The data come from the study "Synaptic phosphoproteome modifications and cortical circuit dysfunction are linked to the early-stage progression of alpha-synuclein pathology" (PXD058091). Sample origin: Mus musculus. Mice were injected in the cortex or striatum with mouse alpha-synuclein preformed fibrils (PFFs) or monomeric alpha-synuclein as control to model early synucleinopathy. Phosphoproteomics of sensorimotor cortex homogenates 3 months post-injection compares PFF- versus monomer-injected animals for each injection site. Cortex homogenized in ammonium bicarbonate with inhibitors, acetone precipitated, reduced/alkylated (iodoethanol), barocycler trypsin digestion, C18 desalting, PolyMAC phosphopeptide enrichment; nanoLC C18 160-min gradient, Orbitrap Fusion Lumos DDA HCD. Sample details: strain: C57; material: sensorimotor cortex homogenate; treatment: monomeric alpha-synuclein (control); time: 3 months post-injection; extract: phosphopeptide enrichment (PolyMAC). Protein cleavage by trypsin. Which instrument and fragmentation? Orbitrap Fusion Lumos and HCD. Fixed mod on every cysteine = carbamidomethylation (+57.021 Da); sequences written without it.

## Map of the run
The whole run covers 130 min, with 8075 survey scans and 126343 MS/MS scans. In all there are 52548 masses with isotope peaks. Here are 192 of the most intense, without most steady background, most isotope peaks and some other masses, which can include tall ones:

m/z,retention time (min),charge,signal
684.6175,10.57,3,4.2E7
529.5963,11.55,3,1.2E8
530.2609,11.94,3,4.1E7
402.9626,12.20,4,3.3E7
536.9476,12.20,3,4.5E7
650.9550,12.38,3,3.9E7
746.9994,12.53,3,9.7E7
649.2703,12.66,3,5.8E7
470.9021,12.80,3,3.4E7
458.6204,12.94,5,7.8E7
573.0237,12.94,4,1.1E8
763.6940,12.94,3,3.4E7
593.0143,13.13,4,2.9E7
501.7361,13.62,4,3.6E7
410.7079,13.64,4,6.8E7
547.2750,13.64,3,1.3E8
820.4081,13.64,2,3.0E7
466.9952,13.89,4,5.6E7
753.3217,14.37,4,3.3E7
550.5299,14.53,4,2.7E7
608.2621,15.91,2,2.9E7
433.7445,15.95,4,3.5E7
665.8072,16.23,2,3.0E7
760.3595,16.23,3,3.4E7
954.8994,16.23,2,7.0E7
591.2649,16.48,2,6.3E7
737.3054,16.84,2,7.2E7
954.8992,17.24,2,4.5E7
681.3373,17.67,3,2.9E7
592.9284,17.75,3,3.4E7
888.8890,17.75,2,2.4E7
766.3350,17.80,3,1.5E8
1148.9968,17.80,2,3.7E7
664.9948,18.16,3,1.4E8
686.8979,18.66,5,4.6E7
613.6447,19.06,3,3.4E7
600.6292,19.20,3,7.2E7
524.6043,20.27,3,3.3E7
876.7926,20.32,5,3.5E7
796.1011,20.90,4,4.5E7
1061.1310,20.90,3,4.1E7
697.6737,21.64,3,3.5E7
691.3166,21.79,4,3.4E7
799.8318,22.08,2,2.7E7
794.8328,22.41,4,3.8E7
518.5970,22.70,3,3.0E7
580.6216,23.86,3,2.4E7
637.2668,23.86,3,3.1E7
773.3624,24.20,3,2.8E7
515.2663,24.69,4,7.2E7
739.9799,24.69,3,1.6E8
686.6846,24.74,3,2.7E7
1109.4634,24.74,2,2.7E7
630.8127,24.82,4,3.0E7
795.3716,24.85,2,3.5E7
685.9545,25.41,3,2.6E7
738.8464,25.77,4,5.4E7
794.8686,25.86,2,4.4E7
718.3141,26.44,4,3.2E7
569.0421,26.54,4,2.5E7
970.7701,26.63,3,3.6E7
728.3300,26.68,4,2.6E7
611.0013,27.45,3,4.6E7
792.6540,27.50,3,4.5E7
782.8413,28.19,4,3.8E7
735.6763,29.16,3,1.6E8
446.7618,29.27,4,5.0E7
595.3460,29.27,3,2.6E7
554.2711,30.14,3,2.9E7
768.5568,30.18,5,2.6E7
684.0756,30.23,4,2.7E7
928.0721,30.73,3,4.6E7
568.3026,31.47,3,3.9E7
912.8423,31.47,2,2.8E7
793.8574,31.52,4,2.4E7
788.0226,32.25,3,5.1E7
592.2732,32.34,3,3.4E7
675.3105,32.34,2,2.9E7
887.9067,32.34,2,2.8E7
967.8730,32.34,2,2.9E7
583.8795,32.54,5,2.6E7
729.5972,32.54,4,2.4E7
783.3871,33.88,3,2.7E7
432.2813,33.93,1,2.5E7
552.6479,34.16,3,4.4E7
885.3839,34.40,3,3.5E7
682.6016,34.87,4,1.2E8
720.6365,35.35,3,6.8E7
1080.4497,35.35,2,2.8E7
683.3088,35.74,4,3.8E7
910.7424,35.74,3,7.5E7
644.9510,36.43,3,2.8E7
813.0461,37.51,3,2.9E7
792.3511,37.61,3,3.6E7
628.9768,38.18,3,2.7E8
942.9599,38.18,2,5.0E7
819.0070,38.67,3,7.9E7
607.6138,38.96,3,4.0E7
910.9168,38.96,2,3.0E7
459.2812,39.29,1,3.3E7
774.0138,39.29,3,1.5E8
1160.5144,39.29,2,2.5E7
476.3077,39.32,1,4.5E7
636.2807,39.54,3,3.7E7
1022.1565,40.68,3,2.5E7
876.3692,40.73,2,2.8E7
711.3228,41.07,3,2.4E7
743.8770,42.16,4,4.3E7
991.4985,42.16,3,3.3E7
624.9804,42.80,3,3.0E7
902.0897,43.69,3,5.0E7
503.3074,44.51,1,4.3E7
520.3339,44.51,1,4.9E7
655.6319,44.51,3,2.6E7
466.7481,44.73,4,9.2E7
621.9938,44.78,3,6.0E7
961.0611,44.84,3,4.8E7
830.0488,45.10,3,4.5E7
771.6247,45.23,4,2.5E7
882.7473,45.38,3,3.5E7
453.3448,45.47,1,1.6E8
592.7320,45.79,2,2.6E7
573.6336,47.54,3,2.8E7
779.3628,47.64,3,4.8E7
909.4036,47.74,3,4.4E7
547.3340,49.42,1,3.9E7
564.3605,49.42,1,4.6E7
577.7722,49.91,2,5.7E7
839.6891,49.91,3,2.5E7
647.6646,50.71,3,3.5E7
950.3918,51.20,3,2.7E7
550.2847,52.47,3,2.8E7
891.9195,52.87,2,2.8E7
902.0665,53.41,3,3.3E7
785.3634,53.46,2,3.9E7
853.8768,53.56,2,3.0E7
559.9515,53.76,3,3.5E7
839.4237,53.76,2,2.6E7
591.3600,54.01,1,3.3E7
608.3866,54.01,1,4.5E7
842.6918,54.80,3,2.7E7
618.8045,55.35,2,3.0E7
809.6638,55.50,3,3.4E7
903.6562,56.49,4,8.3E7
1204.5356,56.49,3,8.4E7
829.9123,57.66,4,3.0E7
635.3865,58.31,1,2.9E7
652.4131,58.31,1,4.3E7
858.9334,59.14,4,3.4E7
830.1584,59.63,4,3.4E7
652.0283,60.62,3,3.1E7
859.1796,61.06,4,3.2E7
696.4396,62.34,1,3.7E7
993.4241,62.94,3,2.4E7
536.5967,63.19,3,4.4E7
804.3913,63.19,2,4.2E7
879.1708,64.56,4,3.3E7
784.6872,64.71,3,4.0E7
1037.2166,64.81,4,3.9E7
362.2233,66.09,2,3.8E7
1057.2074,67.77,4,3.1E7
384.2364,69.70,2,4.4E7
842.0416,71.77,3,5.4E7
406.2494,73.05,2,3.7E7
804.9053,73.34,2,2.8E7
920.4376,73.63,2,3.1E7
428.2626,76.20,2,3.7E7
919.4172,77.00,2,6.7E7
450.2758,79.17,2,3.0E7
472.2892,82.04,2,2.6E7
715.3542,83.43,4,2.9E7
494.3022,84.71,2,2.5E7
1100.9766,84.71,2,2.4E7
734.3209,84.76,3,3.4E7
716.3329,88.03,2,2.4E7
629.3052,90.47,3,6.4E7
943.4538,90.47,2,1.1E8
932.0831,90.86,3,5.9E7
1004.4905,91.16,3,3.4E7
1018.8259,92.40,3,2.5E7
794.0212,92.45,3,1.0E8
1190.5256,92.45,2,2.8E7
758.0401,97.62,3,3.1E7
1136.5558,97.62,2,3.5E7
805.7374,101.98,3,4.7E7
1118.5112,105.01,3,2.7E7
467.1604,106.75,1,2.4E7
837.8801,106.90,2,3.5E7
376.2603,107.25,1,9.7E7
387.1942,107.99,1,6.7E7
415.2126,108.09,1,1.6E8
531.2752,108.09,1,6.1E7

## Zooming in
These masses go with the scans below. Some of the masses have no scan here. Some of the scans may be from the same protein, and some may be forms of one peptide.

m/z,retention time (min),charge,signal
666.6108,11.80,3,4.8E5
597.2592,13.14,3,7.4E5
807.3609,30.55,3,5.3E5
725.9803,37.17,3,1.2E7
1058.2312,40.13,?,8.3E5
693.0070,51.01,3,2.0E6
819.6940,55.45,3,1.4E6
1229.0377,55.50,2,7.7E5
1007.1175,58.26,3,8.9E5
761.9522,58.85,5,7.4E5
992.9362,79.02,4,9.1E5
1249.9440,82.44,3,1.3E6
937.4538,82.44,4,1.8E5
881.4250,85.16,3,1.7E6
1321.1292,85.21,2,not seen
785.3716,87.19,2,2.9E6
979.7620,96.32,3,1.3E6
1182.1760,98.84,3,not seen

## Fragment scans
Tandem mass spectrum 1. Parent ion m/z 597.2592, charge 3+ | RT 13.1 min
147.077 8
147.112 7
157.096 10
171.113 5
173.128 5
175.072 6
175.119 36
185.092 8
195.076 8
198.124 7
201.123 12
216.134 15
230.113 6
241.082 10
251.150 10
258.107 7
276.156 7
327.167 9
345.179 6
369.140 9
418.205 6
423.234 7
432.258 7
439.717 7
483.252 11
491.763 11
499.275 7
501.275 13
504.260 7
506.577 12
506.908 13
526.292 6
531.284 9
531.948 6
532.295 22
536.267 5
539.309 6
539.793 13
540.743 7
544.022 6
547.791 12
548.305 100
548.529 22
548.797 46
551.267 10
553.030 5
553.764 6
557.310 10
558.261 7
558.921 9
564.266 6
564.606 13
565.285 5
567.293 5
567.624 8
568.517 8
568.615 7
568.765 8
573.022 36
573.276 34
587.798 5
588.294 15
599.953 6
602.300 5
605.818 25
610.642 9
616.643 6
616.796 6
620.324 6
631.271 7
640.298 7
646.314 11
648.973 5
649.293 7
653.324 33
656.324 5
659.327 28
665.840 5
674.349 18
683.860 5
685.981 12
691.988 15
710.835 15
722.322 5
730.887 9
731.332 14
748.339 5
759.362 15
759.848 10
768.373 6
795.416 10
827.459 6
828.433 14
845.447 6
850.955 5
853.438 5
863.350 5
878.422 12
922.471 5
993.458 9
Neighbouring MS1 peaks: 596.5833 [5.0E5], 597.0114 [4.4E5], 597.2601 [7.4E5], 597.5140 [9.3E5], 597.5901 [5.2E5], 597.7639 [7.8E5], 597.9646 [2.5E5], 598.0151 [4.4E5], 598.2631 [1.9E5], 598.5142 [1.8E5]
Peptide call: SSPSTGS(+79.97)LDSGNESKEK (prob. 60%); alternatively SSPS(+79.97)TGSLDSGNESKEK (prob. 20%); alternatively SSPST(+79.97)GSLDSGNESKEK (prob. 10%)
The site of the modification is ambiguous.
Peak assignments, assuming the first: [(759.362, "y15-H3PO4++"), (710.835, "y14-H3PO4++"), (564.606, "p-H3PO4+++"), (878.422, "y8"), (993.458, "y9"), (147.077, "a2"), (276.156, "y2"), (439.717, "y8++"), (147.112, "y1"), (616.796, "y12-H3PO4++"), (553.764, "y10++"), (620.324, "y5"), (175.072, "b2")]

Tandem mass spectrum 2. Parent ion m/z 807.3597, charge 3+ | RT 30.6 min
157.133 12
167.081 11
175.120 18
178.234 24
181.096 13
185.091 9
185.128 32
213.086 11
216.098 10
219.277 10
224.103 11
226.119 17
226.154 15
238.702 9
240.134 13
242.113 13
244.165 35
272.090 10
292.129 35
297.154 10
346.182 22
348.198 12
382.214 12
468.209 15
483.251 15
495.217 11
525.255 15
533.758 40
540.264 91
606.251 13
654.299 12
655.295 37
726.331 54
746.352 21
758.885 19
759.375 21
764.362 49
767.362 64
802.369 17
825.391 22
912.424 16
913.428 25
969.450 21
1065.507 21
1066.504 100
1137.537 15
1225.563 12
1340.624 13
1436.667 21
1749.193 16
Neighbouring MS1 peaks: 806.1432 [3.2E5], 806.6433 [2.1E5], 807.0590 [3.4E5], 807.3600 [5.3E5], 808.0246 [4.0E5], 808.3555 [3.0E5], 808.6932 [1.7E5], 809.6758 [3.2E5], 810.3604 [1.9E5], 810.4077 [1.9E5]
Peptide call: IAYQSSAS(+79.97)PPDSAPGSVANGHGGGR (prob. 45%); alternatively IAYQSSASPPDS(+79.97)APGSVANGHGGGR (prob. 20%); alternatively IAYQSS(+79.97)ASPPDSAPGSVANGHGGGR (prob. 10%); alternatively IAYQS(+79.97)SASPPDSAPGSVANGHGGGR (prob. 10%)
The site of the modification is ambiguous.
Peak assignments, assuming the first: [(540.264, "y6"), (185.128, "b2"), (346.182, "y4"), (1065.507, "y12"), (175.120, "y1"), (226.119, "APG internal"), (468.209, "PPDSA internal"), (483.251, "y5"), (242.113, "PGS internal"), (654.299, "y7"), (348.198, "b3"), (157.133, "a2"), (224.103, "PGS-H2O internal")]

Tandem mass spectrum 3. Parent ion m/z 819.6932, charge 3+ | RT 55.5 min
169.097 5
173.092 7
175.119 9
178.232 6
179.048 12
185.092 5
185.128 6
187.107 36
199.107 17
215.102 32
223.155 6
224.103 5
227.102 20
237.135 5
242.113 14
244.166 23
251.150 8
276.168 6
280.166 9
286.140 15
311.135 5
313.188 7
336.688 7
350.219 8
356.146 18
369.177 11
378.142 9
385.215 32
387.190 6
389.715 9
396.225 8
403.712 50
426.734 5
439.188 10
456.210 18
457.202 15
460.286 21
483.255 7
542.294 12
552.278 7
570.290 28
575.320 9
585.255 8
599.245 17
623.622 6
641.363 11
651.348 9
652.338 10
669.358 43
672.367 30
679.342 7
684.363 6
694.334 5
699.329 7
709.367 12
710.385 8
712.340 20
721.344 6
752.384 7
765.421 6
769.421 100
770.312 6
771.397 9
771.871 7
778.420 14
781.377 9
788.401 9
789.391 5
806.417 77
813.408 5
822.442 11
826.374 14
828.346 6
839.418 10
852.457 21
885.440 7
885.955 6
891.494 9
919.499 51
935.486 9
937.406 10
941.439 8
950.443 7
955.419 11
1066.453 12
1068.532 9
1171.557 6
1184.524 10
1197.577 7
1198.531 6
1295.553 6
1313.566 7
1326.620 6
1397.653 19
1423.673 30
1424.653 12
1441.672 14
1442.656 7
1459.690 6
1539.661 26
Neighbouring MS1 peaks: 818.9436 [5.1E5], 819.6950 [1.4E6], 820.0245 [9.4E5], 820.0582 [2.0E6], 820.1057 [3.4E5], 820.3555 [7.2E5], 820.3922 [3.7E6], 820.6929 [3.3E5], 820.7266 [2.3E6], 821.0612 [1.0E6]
Peptide call: DVATSPIS(+79.97)PTENNTT(+79.97)PPDALTR (prob. 40%); alternatively DVATSPISPT(+79.97)ENNTT(+79.97)PPDALTR (prob. 30%); alternatively DVATSPISPTENNT(+79.97)T(+79.97)PPDALTR (prob. 25%)
The site of the modification is ambiguous.
Peak assignments, assuming the first: [(769.421, "y7"), (187.107, "a2"), (385.215, "y7++"), (215.102, "b2"), (672.367, "y6"), (460.286, "y4"), (852.457, "y8-H3PO4"), (456.210, "b5-H2O"), (286.140, "b3"), (369.177, "b4-H2O"), (378.142, "PIS(+79.97) internal"), (175.119, "y1"), (575.320, "y5"), (752.384, "y7-NH3"), (950.443, "y8"), (336.688, "y6++"), (684.363, "b7"), (387.190, "b4"), (276.168, "y2"), (426.734, "y8-H3PO4++")]

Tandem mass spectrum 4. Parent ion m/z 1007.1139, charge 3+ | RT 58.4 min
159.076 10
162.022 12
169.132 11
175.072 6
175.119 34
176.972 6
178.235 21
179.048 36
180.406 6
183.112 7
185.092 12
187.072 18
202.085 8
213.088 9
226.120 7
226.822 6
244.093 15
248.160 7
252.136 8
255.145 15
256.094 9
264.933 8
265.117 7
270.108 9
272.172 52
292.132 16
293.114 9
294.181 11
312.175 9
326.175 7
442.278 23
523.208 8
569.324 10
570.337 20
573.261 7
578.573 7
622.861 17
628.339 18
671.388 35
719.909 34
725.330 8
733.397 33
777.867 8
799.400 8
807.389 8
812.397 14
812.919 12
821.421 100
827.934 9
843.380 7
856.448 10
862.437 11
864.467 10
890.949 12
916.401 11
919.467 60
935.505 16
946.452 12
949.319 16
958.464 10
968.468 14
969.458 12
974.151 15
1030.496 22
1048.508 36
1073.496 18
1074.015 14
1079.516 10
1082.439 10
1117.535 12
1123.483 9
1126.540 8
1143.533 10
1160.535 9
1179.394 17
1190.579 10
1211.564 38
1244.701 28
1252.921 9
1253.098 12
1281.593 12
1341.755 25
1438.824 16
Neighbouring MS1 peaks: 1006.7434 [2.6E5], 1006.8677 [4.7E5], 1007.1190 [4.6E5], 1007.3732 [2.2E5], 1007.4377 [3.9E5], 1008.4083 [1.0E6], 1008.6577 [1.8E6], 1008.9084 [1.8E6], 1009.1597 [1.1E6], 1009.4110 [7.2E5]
Peptide call: PPVS(+79.97)EDEDDDDDATPPPVIAPRPEHTK (prob. 85%)
Peak assignments: [(671.388, "y12++"), (719.909, "y13++"), (1244.701, "y11"), (1341.755, "y12"), (622.861, "y11++"), (935.505, "y8"), (949.319, "b8"), (1438.824, "y13"), (294.181, "b3"), (864.467, "y7"), (248.160, "y2")]

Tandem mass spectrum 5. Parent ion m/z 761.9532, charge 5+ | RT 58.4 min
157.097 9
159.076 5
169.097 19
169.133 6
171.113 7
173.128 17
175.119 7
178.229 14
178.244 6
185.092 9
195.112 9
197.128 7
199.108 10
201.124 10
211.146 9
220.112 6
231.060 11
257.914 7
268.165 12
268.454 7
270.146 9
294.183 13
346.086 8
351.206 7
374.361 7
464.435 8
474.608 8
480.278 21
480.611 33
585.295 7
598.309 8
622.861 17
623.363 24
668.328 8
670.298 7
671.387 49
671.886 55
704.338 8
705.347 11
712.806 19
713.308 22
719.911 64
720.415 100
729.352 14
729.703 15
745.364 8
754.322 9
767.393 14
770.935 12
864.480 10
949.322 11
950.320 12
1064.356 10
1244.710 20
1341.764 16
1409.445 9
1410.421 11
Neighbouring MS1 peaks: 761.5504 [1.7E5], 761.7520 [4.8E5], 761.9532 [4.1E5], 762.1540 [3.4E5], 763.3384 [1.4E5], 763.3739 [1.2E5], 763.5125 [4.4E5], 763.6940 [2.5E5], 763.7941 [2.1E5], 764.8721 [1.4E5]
Peptide call: TVSET(+79.97)PAVPPVSEDEDDDDDATPPPVIAPRPEHTK isolated at M+2 (prob. 30%); alternatively TVS(+79.97)ETPAVPPVSEDEDDDDDATPPPVIAPRPEHTK isolated at M+2 (prob. 20%)
The site of the modification is ambiguous.
Peak assignments, assuming the first: [(720.415, "y13++ isotope"), (719.911, "y13++"), (671.886, "y12++ isotope"), (671.387, "y12++"), (480.611, "y13+++ isotope"), (623.363, "y11++ isotope"), (480.278, "y13+++"), (1244.710, "y11"), (622.861, "y11++"), (173.128, "a2"), (1341.764, "y12"), (767.393, "b8-H3PO4"), (729.352, "y20+++"), (294.183, "VPP internal"), (268.165, "PAV internal"), (201.124, "b2"), (270.146, "b3-H2O"), (346.086, "DDD internal"), (668.328, "b7-H3PO4")]

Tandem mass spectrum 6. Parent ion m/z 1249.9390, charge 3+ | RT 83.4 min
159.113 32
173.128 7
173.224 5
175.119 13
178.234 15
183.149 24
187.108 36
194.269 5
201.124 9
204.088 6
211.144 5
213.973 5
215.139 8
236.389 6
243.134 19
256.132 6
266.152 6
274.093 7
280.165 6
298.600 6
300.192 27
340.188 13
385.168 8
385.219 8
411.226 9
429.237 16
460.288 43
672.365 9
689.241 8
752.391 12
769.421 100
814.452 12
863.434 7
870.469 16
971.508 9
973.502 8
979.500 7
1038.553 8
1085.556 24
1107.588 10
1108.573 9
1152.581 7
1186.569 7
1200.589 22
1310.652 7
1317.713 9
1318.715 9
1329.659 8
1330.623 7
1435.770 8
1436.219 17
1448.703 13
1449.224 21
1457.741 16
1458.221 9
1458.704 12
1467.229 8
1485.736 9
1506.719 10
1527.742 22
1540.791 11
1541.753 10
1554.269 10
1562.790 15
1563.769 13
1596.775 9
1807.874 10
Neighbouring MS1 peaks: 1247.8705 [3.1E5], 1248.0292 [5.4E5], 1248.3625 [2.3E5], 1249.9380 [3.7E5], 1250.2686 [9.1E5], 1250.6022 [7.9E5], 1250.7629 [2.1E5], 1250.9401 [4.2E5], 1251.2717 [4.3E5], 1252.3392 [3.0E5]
Peptide call: SVIEPLPVT(+79.97)PTRDVAT(+79.97)SPISPTEN(+0.98)NTTPPDALTR (prob. 75%)
Peak assignments: [(769.421, "y7"), (460.288, "y4"), (187.108, "b2"), (159.113, "a2"), (300.192, "b3"), (183.149, "PL-CO internal"), (1085.556, "y10"), (1200.589, "y11"), (1527.742, "y14"), (243.134, "IE internal"), (870.469, "y8"), (1457.741, "a13"), (429.237, "b4"), (340.188, "IEP internal"), (175.119, "y1"), (752.391, "y7-NH3"), (1807.874, "y17-NH3"), (672.365, "y6"), (411.226, "b4-H2O"), (201.124, "IS internal"), (1485.736, "b13"), (971.508, "y9"), (215.139, "LT internal"), (173.128, "IS-CO internal"), (211.144, "PL internal")]

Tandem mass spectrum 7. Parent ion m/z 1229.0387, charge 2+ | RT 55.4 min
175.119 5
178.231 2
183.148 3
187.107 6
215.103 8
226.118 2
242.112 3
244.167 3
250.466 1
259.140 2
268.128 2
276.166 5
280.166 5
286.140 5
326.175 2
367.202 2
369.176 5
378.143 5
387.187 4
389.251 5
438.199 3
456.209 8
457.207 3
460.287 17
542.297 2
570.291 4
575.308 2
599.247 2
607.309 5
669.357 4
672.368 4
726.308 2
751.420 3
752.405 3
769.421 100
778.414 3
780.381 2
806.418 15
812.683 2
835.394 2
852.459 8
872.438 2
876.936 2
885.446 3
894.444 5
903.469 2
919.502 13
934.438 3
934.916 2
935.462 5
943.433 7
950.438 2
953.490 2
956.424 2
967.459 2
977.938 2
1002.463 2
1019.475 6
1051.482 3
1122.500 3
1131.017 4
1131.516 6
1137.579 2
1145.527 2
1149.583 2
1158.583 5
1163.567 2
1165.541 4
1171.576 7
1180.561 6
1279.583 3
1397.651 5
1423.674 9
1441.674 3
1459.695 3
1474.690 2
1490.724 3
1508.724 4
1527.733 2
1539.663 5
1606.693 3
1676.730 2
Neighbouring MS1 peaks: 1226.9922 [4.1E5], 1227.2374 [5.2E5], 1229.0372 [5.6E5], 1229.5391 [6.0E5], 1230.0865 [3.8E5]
Peptide call: DVATSPIS(+79.97)PTENNTT(+79.97)PPDALTR (prob. 55%); alternatively DVATS(+79.97)PISPTENNTT(+79.97)PPDALTR (prob. 40%)
The site of the modification is ambiguous.
Peak assignments, assuming the first: [(769.421, "y7"), (460.287, "y4"), (456.209, "b5-H2O"), (215.103, "b2"), (852.459, "y8-H3PO4"), (943.433, "y17-H3PO4++"), (187.107, "a2"), (276.166, "y2"), (286.140, "b3"), (369.176, "b4-H2O"), (175.119, "y1"), (378.143, "PIS(+79.97) internal"), (389.251, "y3"), (387.187, "b4"), (1508.724, "y14-H3PO4"), (672.368, "y6"), (1051.482, "y9"), (950.438, "y8"), (268.128, "b3-H2O"), (259.140, "y2-NH3")]

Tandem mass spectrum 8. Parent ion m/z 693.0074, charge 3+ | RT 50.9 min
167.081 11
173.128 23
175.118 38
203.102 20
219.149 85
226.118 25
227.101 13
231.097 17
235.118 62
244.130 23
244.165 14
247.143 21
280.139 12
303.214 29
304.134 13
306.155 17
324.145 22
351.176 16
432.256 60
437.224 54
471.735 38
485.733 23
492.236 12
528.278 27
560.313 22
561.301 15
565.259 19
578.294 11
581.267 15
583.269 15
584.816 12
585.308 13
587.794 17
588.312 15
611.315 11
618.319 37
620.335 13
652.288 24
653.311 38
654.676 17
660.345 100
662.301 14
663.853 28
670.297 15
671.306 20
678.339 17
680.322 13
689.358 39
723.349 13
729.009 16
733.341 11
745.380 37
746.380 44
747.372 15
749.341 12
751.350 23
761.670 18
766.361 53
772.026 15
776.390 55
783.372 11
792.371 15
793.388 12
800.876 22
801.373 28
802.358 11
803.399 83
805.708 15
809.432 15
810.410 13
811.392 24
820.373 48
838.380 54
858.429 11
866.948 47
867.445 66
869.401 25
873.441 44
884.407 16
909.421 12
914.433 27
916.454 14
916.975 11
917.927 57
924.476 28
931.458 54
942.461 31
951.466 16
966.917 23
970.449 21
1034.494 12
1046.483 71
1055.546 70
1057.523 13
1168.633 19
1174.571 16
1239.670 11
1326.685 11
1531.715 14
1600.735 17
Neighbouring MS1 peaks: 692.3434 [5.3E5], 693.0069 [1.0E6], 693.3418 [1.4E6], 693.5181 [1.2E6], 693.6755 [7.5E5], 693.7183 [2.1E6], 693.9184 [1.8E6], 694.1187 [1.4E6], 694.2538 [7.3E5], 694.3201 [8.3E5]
Peptide call: FVDKYSALLS(+79.97)PSEQEKR (prob. 99%)
Peak assignments: [(660.345, "p-H3PO4+++"), (219.149, "a2"), (1055.546, "y9-H3PO4"), (867.445, "y15-H3PO4++ isotope"), (432.256, "y3"), (776.390, "y6"), (437.224, "y7++"), (866.948, "y15-H3PO4++"), (873.441, "y7"), (689.358, "y5"), (471.735, "y8-H3PO4++"), (175.118, "y1"), (745.380, "y13-H3PO4++"), (942.461, "y8-H3PO4"), (303.214, "y2"), (663.853, "y12-H3PO4++"), (924.476, "b8"), (528.278, "y9-H3PO4++"), (811.392, "b7"), (560.313, "y4"), (247.143, "b2"), (1168.633, "y10-H3PO4"), (809.432, "y14-H3PO4++"), (620.335, "y11-H3PO4++"), (584.816, "y10-H3PO4++"), (793.388, "b7-H2O"), (1239.670, "y11-H3PO4"), (858.429, "y14++"), (1326.685, "y12-H3PO4")]

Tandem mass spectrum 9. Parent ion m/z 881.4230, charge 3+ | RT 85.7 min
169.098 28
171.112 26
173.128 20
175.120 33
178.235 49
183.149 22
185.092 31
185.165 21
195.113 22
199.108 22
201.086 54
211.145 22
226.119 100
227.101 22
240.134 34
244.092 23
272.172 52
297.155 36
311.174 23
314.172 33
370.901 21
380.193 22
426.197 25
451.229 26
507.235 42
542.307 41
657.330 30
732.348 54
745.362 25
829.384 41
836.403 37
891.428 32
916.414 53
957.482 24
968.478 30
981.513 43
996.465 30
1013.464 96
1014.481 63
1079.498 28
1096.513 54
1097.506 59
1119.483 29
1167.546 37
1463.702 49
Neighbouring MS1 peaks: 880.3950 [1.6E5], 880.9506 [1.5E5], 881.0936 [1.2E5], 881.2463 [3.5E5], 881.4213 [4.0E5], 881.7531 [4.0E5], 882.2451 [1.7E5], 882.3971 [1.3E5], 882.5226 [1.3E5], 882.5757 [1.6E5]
Peptide call: GPGDVVSIEILPGAAAT(+79.97)PSGDDAQAPR isolated at M+1 (prob. 90%)
Peak assignments: [(226.119, "PGA internal"), (1013.464, "y10"), (732.348, "y16-H3PO4++"), (1096.513, "y11-H3PO4"), (916.414, "y9"), (272.172, "y2"), (1463.702, "y16-H3PO4"), (507.235, "y10++"), (829.384, "y8"), (542.307, "y5"), (1167.546, "y12-H3PO4"), (836.403, "b9-H2O"), (297.155, "QAP internal"), (175.120, "y1"), (314.172, "DVV internal"), (657.330, "y6"), (426.197, "b5")]

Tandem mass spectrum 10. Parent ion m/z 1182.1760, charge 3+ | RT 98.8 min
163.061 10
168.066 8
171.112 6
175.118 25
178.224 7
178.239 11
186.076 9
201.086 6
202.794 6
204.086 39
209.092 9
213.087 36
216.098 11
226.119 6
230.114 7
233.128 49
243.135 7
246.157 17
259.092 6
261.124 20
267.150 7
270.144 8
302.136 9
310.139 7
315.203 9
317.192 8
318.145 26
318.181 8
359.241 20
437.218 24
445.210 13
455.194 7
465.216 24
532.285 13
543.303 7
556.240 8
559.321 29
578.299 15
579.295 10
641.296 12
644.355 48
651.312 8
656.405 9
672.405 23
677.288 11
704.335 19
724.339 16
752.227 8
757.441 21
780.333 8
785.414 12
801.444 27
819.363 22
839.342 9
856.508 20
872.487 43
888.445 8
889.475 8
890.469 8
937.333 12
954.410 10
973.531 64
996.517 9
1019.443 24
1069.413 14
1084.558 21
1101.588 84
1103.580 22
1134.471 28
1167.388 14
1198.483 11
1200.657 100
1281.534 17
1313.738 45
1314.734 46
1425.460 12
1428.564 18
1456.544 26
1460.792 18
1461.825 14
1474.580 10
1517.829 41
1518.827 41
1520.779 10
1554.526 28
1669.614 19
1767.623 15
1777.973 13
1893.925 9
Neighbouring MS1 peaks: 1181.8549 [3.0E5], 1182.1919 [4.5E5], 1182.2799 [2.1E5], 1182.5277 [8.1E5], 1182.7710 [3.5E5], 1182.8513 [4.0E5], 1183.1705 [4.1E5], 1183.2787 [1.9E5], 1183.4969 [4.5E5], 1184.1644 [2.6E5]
Peptide call: no peptide assigned

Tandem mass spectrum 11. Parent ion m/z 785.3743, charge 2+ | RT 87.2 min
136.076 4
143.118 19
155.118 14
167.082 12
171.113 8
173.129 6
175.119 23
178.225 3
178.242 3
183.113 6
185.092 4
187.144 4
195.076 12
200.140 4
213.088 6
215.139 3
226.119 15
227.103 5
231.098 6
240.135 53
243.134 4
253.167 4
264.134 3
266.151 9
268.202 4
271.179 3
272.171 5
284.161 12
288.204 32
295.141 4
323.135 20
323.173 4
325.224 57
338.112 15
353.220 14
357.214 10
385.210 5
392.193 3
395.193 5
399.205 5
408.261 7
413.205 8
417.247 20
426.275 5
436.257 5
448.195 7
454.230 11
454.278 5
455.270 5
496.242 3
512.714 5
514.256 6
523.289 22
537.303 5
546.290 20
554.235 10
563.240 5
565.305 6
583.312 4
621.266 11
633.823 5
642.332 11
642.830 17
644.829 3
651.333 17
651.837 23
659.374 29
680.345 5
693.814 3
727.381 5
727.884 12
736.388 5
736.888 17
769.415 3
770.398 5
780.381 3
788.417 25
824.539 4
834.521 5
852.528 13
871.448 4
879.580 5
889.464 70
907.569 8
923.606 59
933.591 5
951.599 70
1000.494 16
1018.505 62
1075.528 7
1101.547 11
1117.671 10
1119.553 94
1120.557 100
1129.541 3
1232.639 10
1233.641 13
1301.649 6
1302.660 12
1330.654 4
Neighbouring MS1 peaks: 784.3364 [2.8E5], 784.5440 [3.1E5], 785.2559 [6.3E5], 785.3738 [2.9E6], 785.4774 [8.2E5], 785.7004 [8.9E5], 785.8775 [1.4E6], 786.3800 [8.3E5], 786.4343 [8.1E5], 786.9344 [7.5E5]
Peptide call: GLS(+79.97)LTETELEELR (prob. 99%)
Peak assignments: [(1120.557, "y9 isotope"), (1119.553, "y9"), (889.464, "y7"), (1018.505, "y8"), (240.135, "b3-H3PO4"), (288.204, "y2"), (659.374, "y5"), (788.417, "y6"), (175.119, "y1"), (651.837, "y11-H3PO4++ isotope"), (546.290, "y4"), (417.247, "y3"), (143.118, "a2"), (651.333, "y11-H3PO4++"), (1000.494, "y8-H2O"), (338.112, "b3"), (353.220, "b4-H3PO4"), (1233.641, "y10 isotope"), (1101.547, "y9-H2O"), (1232.639, "y10"), (171.113, "b2"), (231.098, "TE internal"), (213.088, "TE-H2O internal"), (1301.649, "y11-H3PO4"), (770.398, "y6-H2O"), (736.388, "p-H3PO4++"), (871.448, "y7-H2O"), (243.134, "EL internal"), (187.144, "LT-CO internal"), (583.312, "b6-H3PO4"), (271.179, "y2-NH3"), (215.139, "LT internal")]

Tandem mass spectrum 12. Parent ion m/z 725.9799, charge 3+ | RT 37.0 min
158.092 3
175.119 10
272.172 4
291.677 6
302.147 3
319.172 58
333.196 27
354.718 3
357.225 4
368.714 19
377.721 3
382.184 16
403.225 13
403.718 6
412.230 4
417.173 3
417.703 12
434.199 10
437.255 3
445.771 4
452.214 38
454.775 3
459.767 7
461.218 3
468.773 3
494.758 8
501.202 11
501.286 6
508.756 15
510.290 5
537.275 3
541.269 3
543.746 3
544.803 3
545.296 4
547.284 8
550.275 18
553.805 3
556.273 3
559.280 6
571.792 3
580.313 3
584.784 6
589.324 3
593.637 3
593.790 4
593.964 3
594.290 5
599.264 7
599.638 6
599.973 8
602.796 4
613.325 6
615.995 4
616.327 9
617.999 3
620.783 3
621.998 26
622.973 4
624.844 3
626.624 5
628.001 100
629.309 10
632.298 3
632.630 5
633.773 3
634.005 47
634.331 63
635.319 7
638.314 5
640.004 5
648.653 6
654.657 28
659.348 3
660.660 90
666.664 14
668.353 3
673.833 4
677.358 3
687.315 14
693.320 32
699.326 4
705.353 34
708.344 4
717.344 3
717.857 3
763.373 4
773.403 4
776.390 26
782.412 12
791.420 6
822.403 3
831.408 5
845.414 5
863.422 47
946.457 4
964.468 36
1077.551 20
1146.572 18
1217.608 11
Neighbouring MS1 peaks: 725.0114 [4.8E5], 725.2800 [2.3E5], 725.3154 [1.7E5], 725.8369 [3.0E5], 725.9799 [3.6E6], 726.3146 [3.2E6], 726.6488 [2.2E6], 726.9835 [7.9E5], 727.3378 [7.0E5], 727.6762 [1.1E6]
Peptide call: RWEEHET(+79.97)FFETGDTRR (prob. 45%)
Peak assignments: [(705.353, "y6"), (693.320, "p-H3PO4+++"), (417.703, "y7++"), (434.199, "b6++"), (175.119, "y1"), (547.284, "y4"), (158.092, "y1-NH3")]

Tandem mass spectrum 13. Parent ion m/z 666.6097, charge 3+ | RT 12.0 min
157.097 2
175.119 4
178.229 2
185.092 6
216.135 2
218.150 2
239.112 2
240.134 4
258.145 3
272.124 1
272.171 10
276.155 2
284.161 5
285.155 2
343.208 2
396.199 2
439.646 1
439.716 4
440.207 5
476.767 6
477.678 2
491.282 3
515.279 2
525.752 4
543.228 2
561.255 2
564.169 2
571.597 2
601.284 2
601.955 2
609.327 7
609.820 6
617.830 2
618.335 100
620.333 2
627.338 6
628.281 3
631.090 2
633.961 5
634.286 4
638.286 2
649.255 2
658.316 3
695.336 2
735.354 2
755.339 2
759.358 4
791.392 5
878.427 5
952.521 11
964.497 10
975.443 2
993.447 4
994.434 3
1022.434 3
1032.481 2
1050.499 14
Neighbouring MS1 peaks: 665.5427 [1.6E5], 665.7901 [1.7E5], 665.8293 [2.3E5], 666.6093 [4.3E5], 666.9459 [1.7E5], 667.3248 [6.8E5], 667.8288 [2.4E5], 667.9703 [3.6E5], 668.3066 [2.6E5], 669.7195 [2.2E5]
Peptide call: KSS(+79.97)PS(+79.97)TGSLDSGNESKEK (prob. 35%); alternatively KSS(+79.97)PSTGS(+79.97)LDSGNESKEK (prob. 30%); alternatively KSS(+79.97)PST(+79.97)GSLDSGNESKEK (prob. 20%)
The site of the modification is ambiguous.
Peak assignments, assuming the first: [(633.961, "p-H3PO4+++"), (791.392, "y7"), (878.427, "y8"), (993.447, "y9"), (759.358, "y15-H3PO4++"), (439.716, "y8++"), (1022.434, "b10-H3PO4"), (258.145, "y2-H2O"), (491.282, "y4"), (276.155, "y2"), (216.135, "b2"), (396.199, "y7++"), (975.443, "y9-H2O"), (285.155, "b3-H3PO4"), (620.333, "y5")]

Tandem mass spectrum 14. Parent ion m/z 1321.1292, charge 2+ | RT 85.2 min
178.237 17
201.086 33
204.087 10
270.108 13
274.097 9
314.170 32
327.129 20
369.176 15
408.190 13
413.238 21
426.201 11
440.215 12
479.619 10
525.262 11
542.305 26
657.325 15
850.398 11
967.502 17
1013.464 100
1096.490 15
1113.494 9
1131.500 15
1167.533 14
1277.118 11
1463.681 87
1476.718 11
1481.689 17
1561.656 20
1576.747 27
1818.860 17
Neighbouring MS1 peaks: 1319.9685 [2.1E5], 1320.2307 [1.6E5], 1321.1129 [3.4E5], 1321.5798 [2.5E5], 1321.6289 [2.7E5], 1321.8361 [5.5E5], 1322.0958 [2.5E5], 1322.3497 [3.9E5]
Peptide call: GPGDVVSIEILPGAAAT(+79.97)PSGDDAQAPR (prob. 90%)
Peak assignments: [(1013.464, "y10"), (1463.681, "y16-H3PO4"), (314.170, "DVV internal"), (1576.747, "y17-H3PO4"), (542.305, "y5"), (327.129, "b4"), (1561.656, "y16"), (967.502, "b10"), (1096.490, "y11-H3PO4"), (369.176, "PGDV internal"), (657.325, "y6"), (1167.533, "y12-H3PO4"), (408.190, "b5-H2O"), (270.108, "PGD internal"), (525.262, "b6"), (426.201, "b5")]

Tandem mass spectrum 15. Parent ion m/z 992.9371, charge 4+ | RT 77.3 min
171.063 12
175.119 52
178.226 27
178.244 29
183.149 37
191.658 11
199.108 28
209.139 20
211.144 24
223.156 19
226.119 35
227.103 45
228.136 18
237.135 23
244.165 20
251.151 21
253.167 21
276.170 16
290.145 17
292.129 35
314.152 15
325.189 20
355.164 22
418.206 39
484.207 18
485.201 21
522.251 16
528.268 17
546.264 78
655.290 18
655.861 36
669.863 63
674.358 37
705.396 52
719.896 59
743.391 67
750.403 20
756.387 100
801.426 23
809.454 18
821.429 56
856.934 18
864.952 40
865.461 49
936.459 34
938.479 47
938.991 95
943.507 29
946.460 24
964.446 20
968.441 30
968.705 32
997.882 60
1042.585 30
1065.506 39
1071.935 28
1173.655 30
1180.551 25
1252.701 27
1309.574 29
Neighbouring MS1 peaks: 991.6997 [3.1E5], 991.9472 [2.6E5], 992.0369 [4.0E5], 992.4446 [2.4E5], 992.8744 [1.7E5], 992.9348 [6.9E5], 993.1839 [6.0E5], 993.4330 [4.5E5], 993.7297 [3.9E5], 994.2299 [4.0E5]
Peptide call: unidentified

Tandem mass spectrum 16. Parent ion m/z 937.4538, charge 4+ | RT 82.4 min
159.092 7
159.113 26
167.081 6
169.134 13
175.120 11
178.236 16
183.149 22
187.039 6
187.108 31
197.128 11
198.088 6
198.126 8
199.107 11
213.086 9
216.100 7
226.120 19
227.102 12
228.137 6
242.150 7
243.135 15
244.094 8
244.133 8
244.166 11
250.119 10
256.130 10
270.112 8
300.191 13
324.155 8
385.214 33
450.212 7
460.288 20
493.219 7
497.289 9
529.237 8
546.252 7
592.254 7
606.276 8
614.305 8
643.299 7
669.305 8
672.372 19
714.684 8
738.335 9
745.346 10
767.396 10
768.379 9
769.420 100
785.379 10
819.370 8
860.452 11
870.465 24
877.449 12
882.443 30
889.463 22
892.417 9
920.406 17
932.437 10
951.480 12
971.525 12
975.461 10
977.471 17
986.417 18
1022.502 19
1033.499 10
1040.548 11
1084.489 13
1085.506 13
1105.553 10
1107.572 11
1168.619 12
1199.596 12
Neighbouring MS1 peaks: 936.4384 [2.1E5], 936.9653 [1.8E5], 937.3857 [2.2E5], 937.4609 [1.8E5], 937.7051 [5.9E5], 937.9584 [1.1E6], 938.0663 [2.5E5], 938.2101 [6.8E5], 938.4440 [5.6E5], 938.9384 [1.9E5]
Peptide call: SVIEPLPVTPTRDVATS(+79.97)PIS(+79.97)PTENNTTPPDALTR (prob. 25%); alternatively SVIEPLPVT(+79.97)PTRDVATS(+79.97)PISPTENNTTPPDALTR (prob. 20%); alternatively SVIEPLPVT(+79.97)PTRDVATSPIS(+79.97)PTENNTTPPDALTR (prob. 15%)
The site of the modification is ambiguous.
Peak assignments, assuming the first: [(769.420, "y7"), (385.214, "y7++"), (187.108, "b2"), (159.113, "a2"), (870.465, "y8"), (460.288, "y4"), (672.372, "y6"), (300.191, "b3"), (1199.596, "y11"), (971.525, "y9"), (175.120, "y1")]

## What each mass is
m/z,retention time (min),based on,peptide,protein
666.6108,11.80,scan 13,KSS(+79.97)PS(+79.97)TGSLDSGNESKEK (site uncertain),Acap2
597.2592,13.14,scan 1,SSPSTGS(+79.97)LDSGNESKEK (site uncertain),Acap2
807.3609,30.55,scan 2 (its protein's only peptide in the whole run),IAYQSSAS(+79.97)PPDSAPGSVANGHGGGR (site uncertain),Ubap2 (rests on one peptide)
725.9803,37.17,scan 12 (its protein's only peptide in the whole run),RWEEHET(+79.97)FFETGDTRR (only a guess),"Fam221b, if the peptide is right (rests on one peptide)"
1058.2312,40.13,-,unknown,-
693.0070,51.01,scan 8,FVDKYSALLS(+79.97)PSEQEKR,Acap2
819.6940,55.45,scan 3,DVATSPIS(+79.97)PTENNTT(+79.97)PPDALTR (site uncertain),Pak1
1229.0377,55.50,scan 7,DVATSPIS(+79.97)PTENNTT(+79.97)PPDALTR (site uncertain),Pak1
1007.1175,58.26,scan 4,PPVS(+79.97)EDEDDDDDATPPPVIAPRPEHTK,Pak1
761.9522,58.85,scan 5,TVSET(+79.97)PAVPPVSEDEDDDDDATPPPVIAPRPEHTK isolated at M+2 (only a guess),"Pak1, if the peptide is right"
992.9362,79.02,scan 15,unknown,-
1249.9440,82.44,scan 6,SVIEPLPVT(+79.97)PTRDVAT(+79.97)SPISPTEN(+0.98)NTTPPDALTR (uncertain),"Pak1, if the peptide is right"
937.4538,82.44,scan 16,SVIEPLPVTPTRDVATS(+79.97)PIS(+79.97)PTENNTTPPDALTR (only a guess),"Pak1, if the peptide is right"
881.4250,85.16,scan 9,GPGDVVSIEILPGAAAT(+79.97)PSGDDAQAPR isolated at M+1,Fmnl1
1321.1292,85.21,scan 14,GPGDVVSIEILPGAAAT(+79.97)PSGDDAQAPR,Fmnl1
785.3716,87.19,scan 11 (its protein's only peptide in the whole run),GLS(+79.97)LTETELEELR,Ccdc136 (rests on one peptide)
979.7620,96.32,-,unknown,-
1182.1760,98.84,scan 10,unknown,-

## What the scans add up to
- Scans 1, 8 and 13: 3 peptides of Arf-GAP with coiled-coil, ANK repeat and PH domain-containing protein 2 (Acap2, Q6ZQK5). These scans cover residues 377-394 and 512-528 of its 770 residues.
- Scans 3, 4 and 7: 2 peptides of non-specific serine/threonine protein kinase (Pak1, G5E884). These scans cover residues 171-197 and 215-236 of its 544 residues. Scans 5, 6 and 16 may belong here too.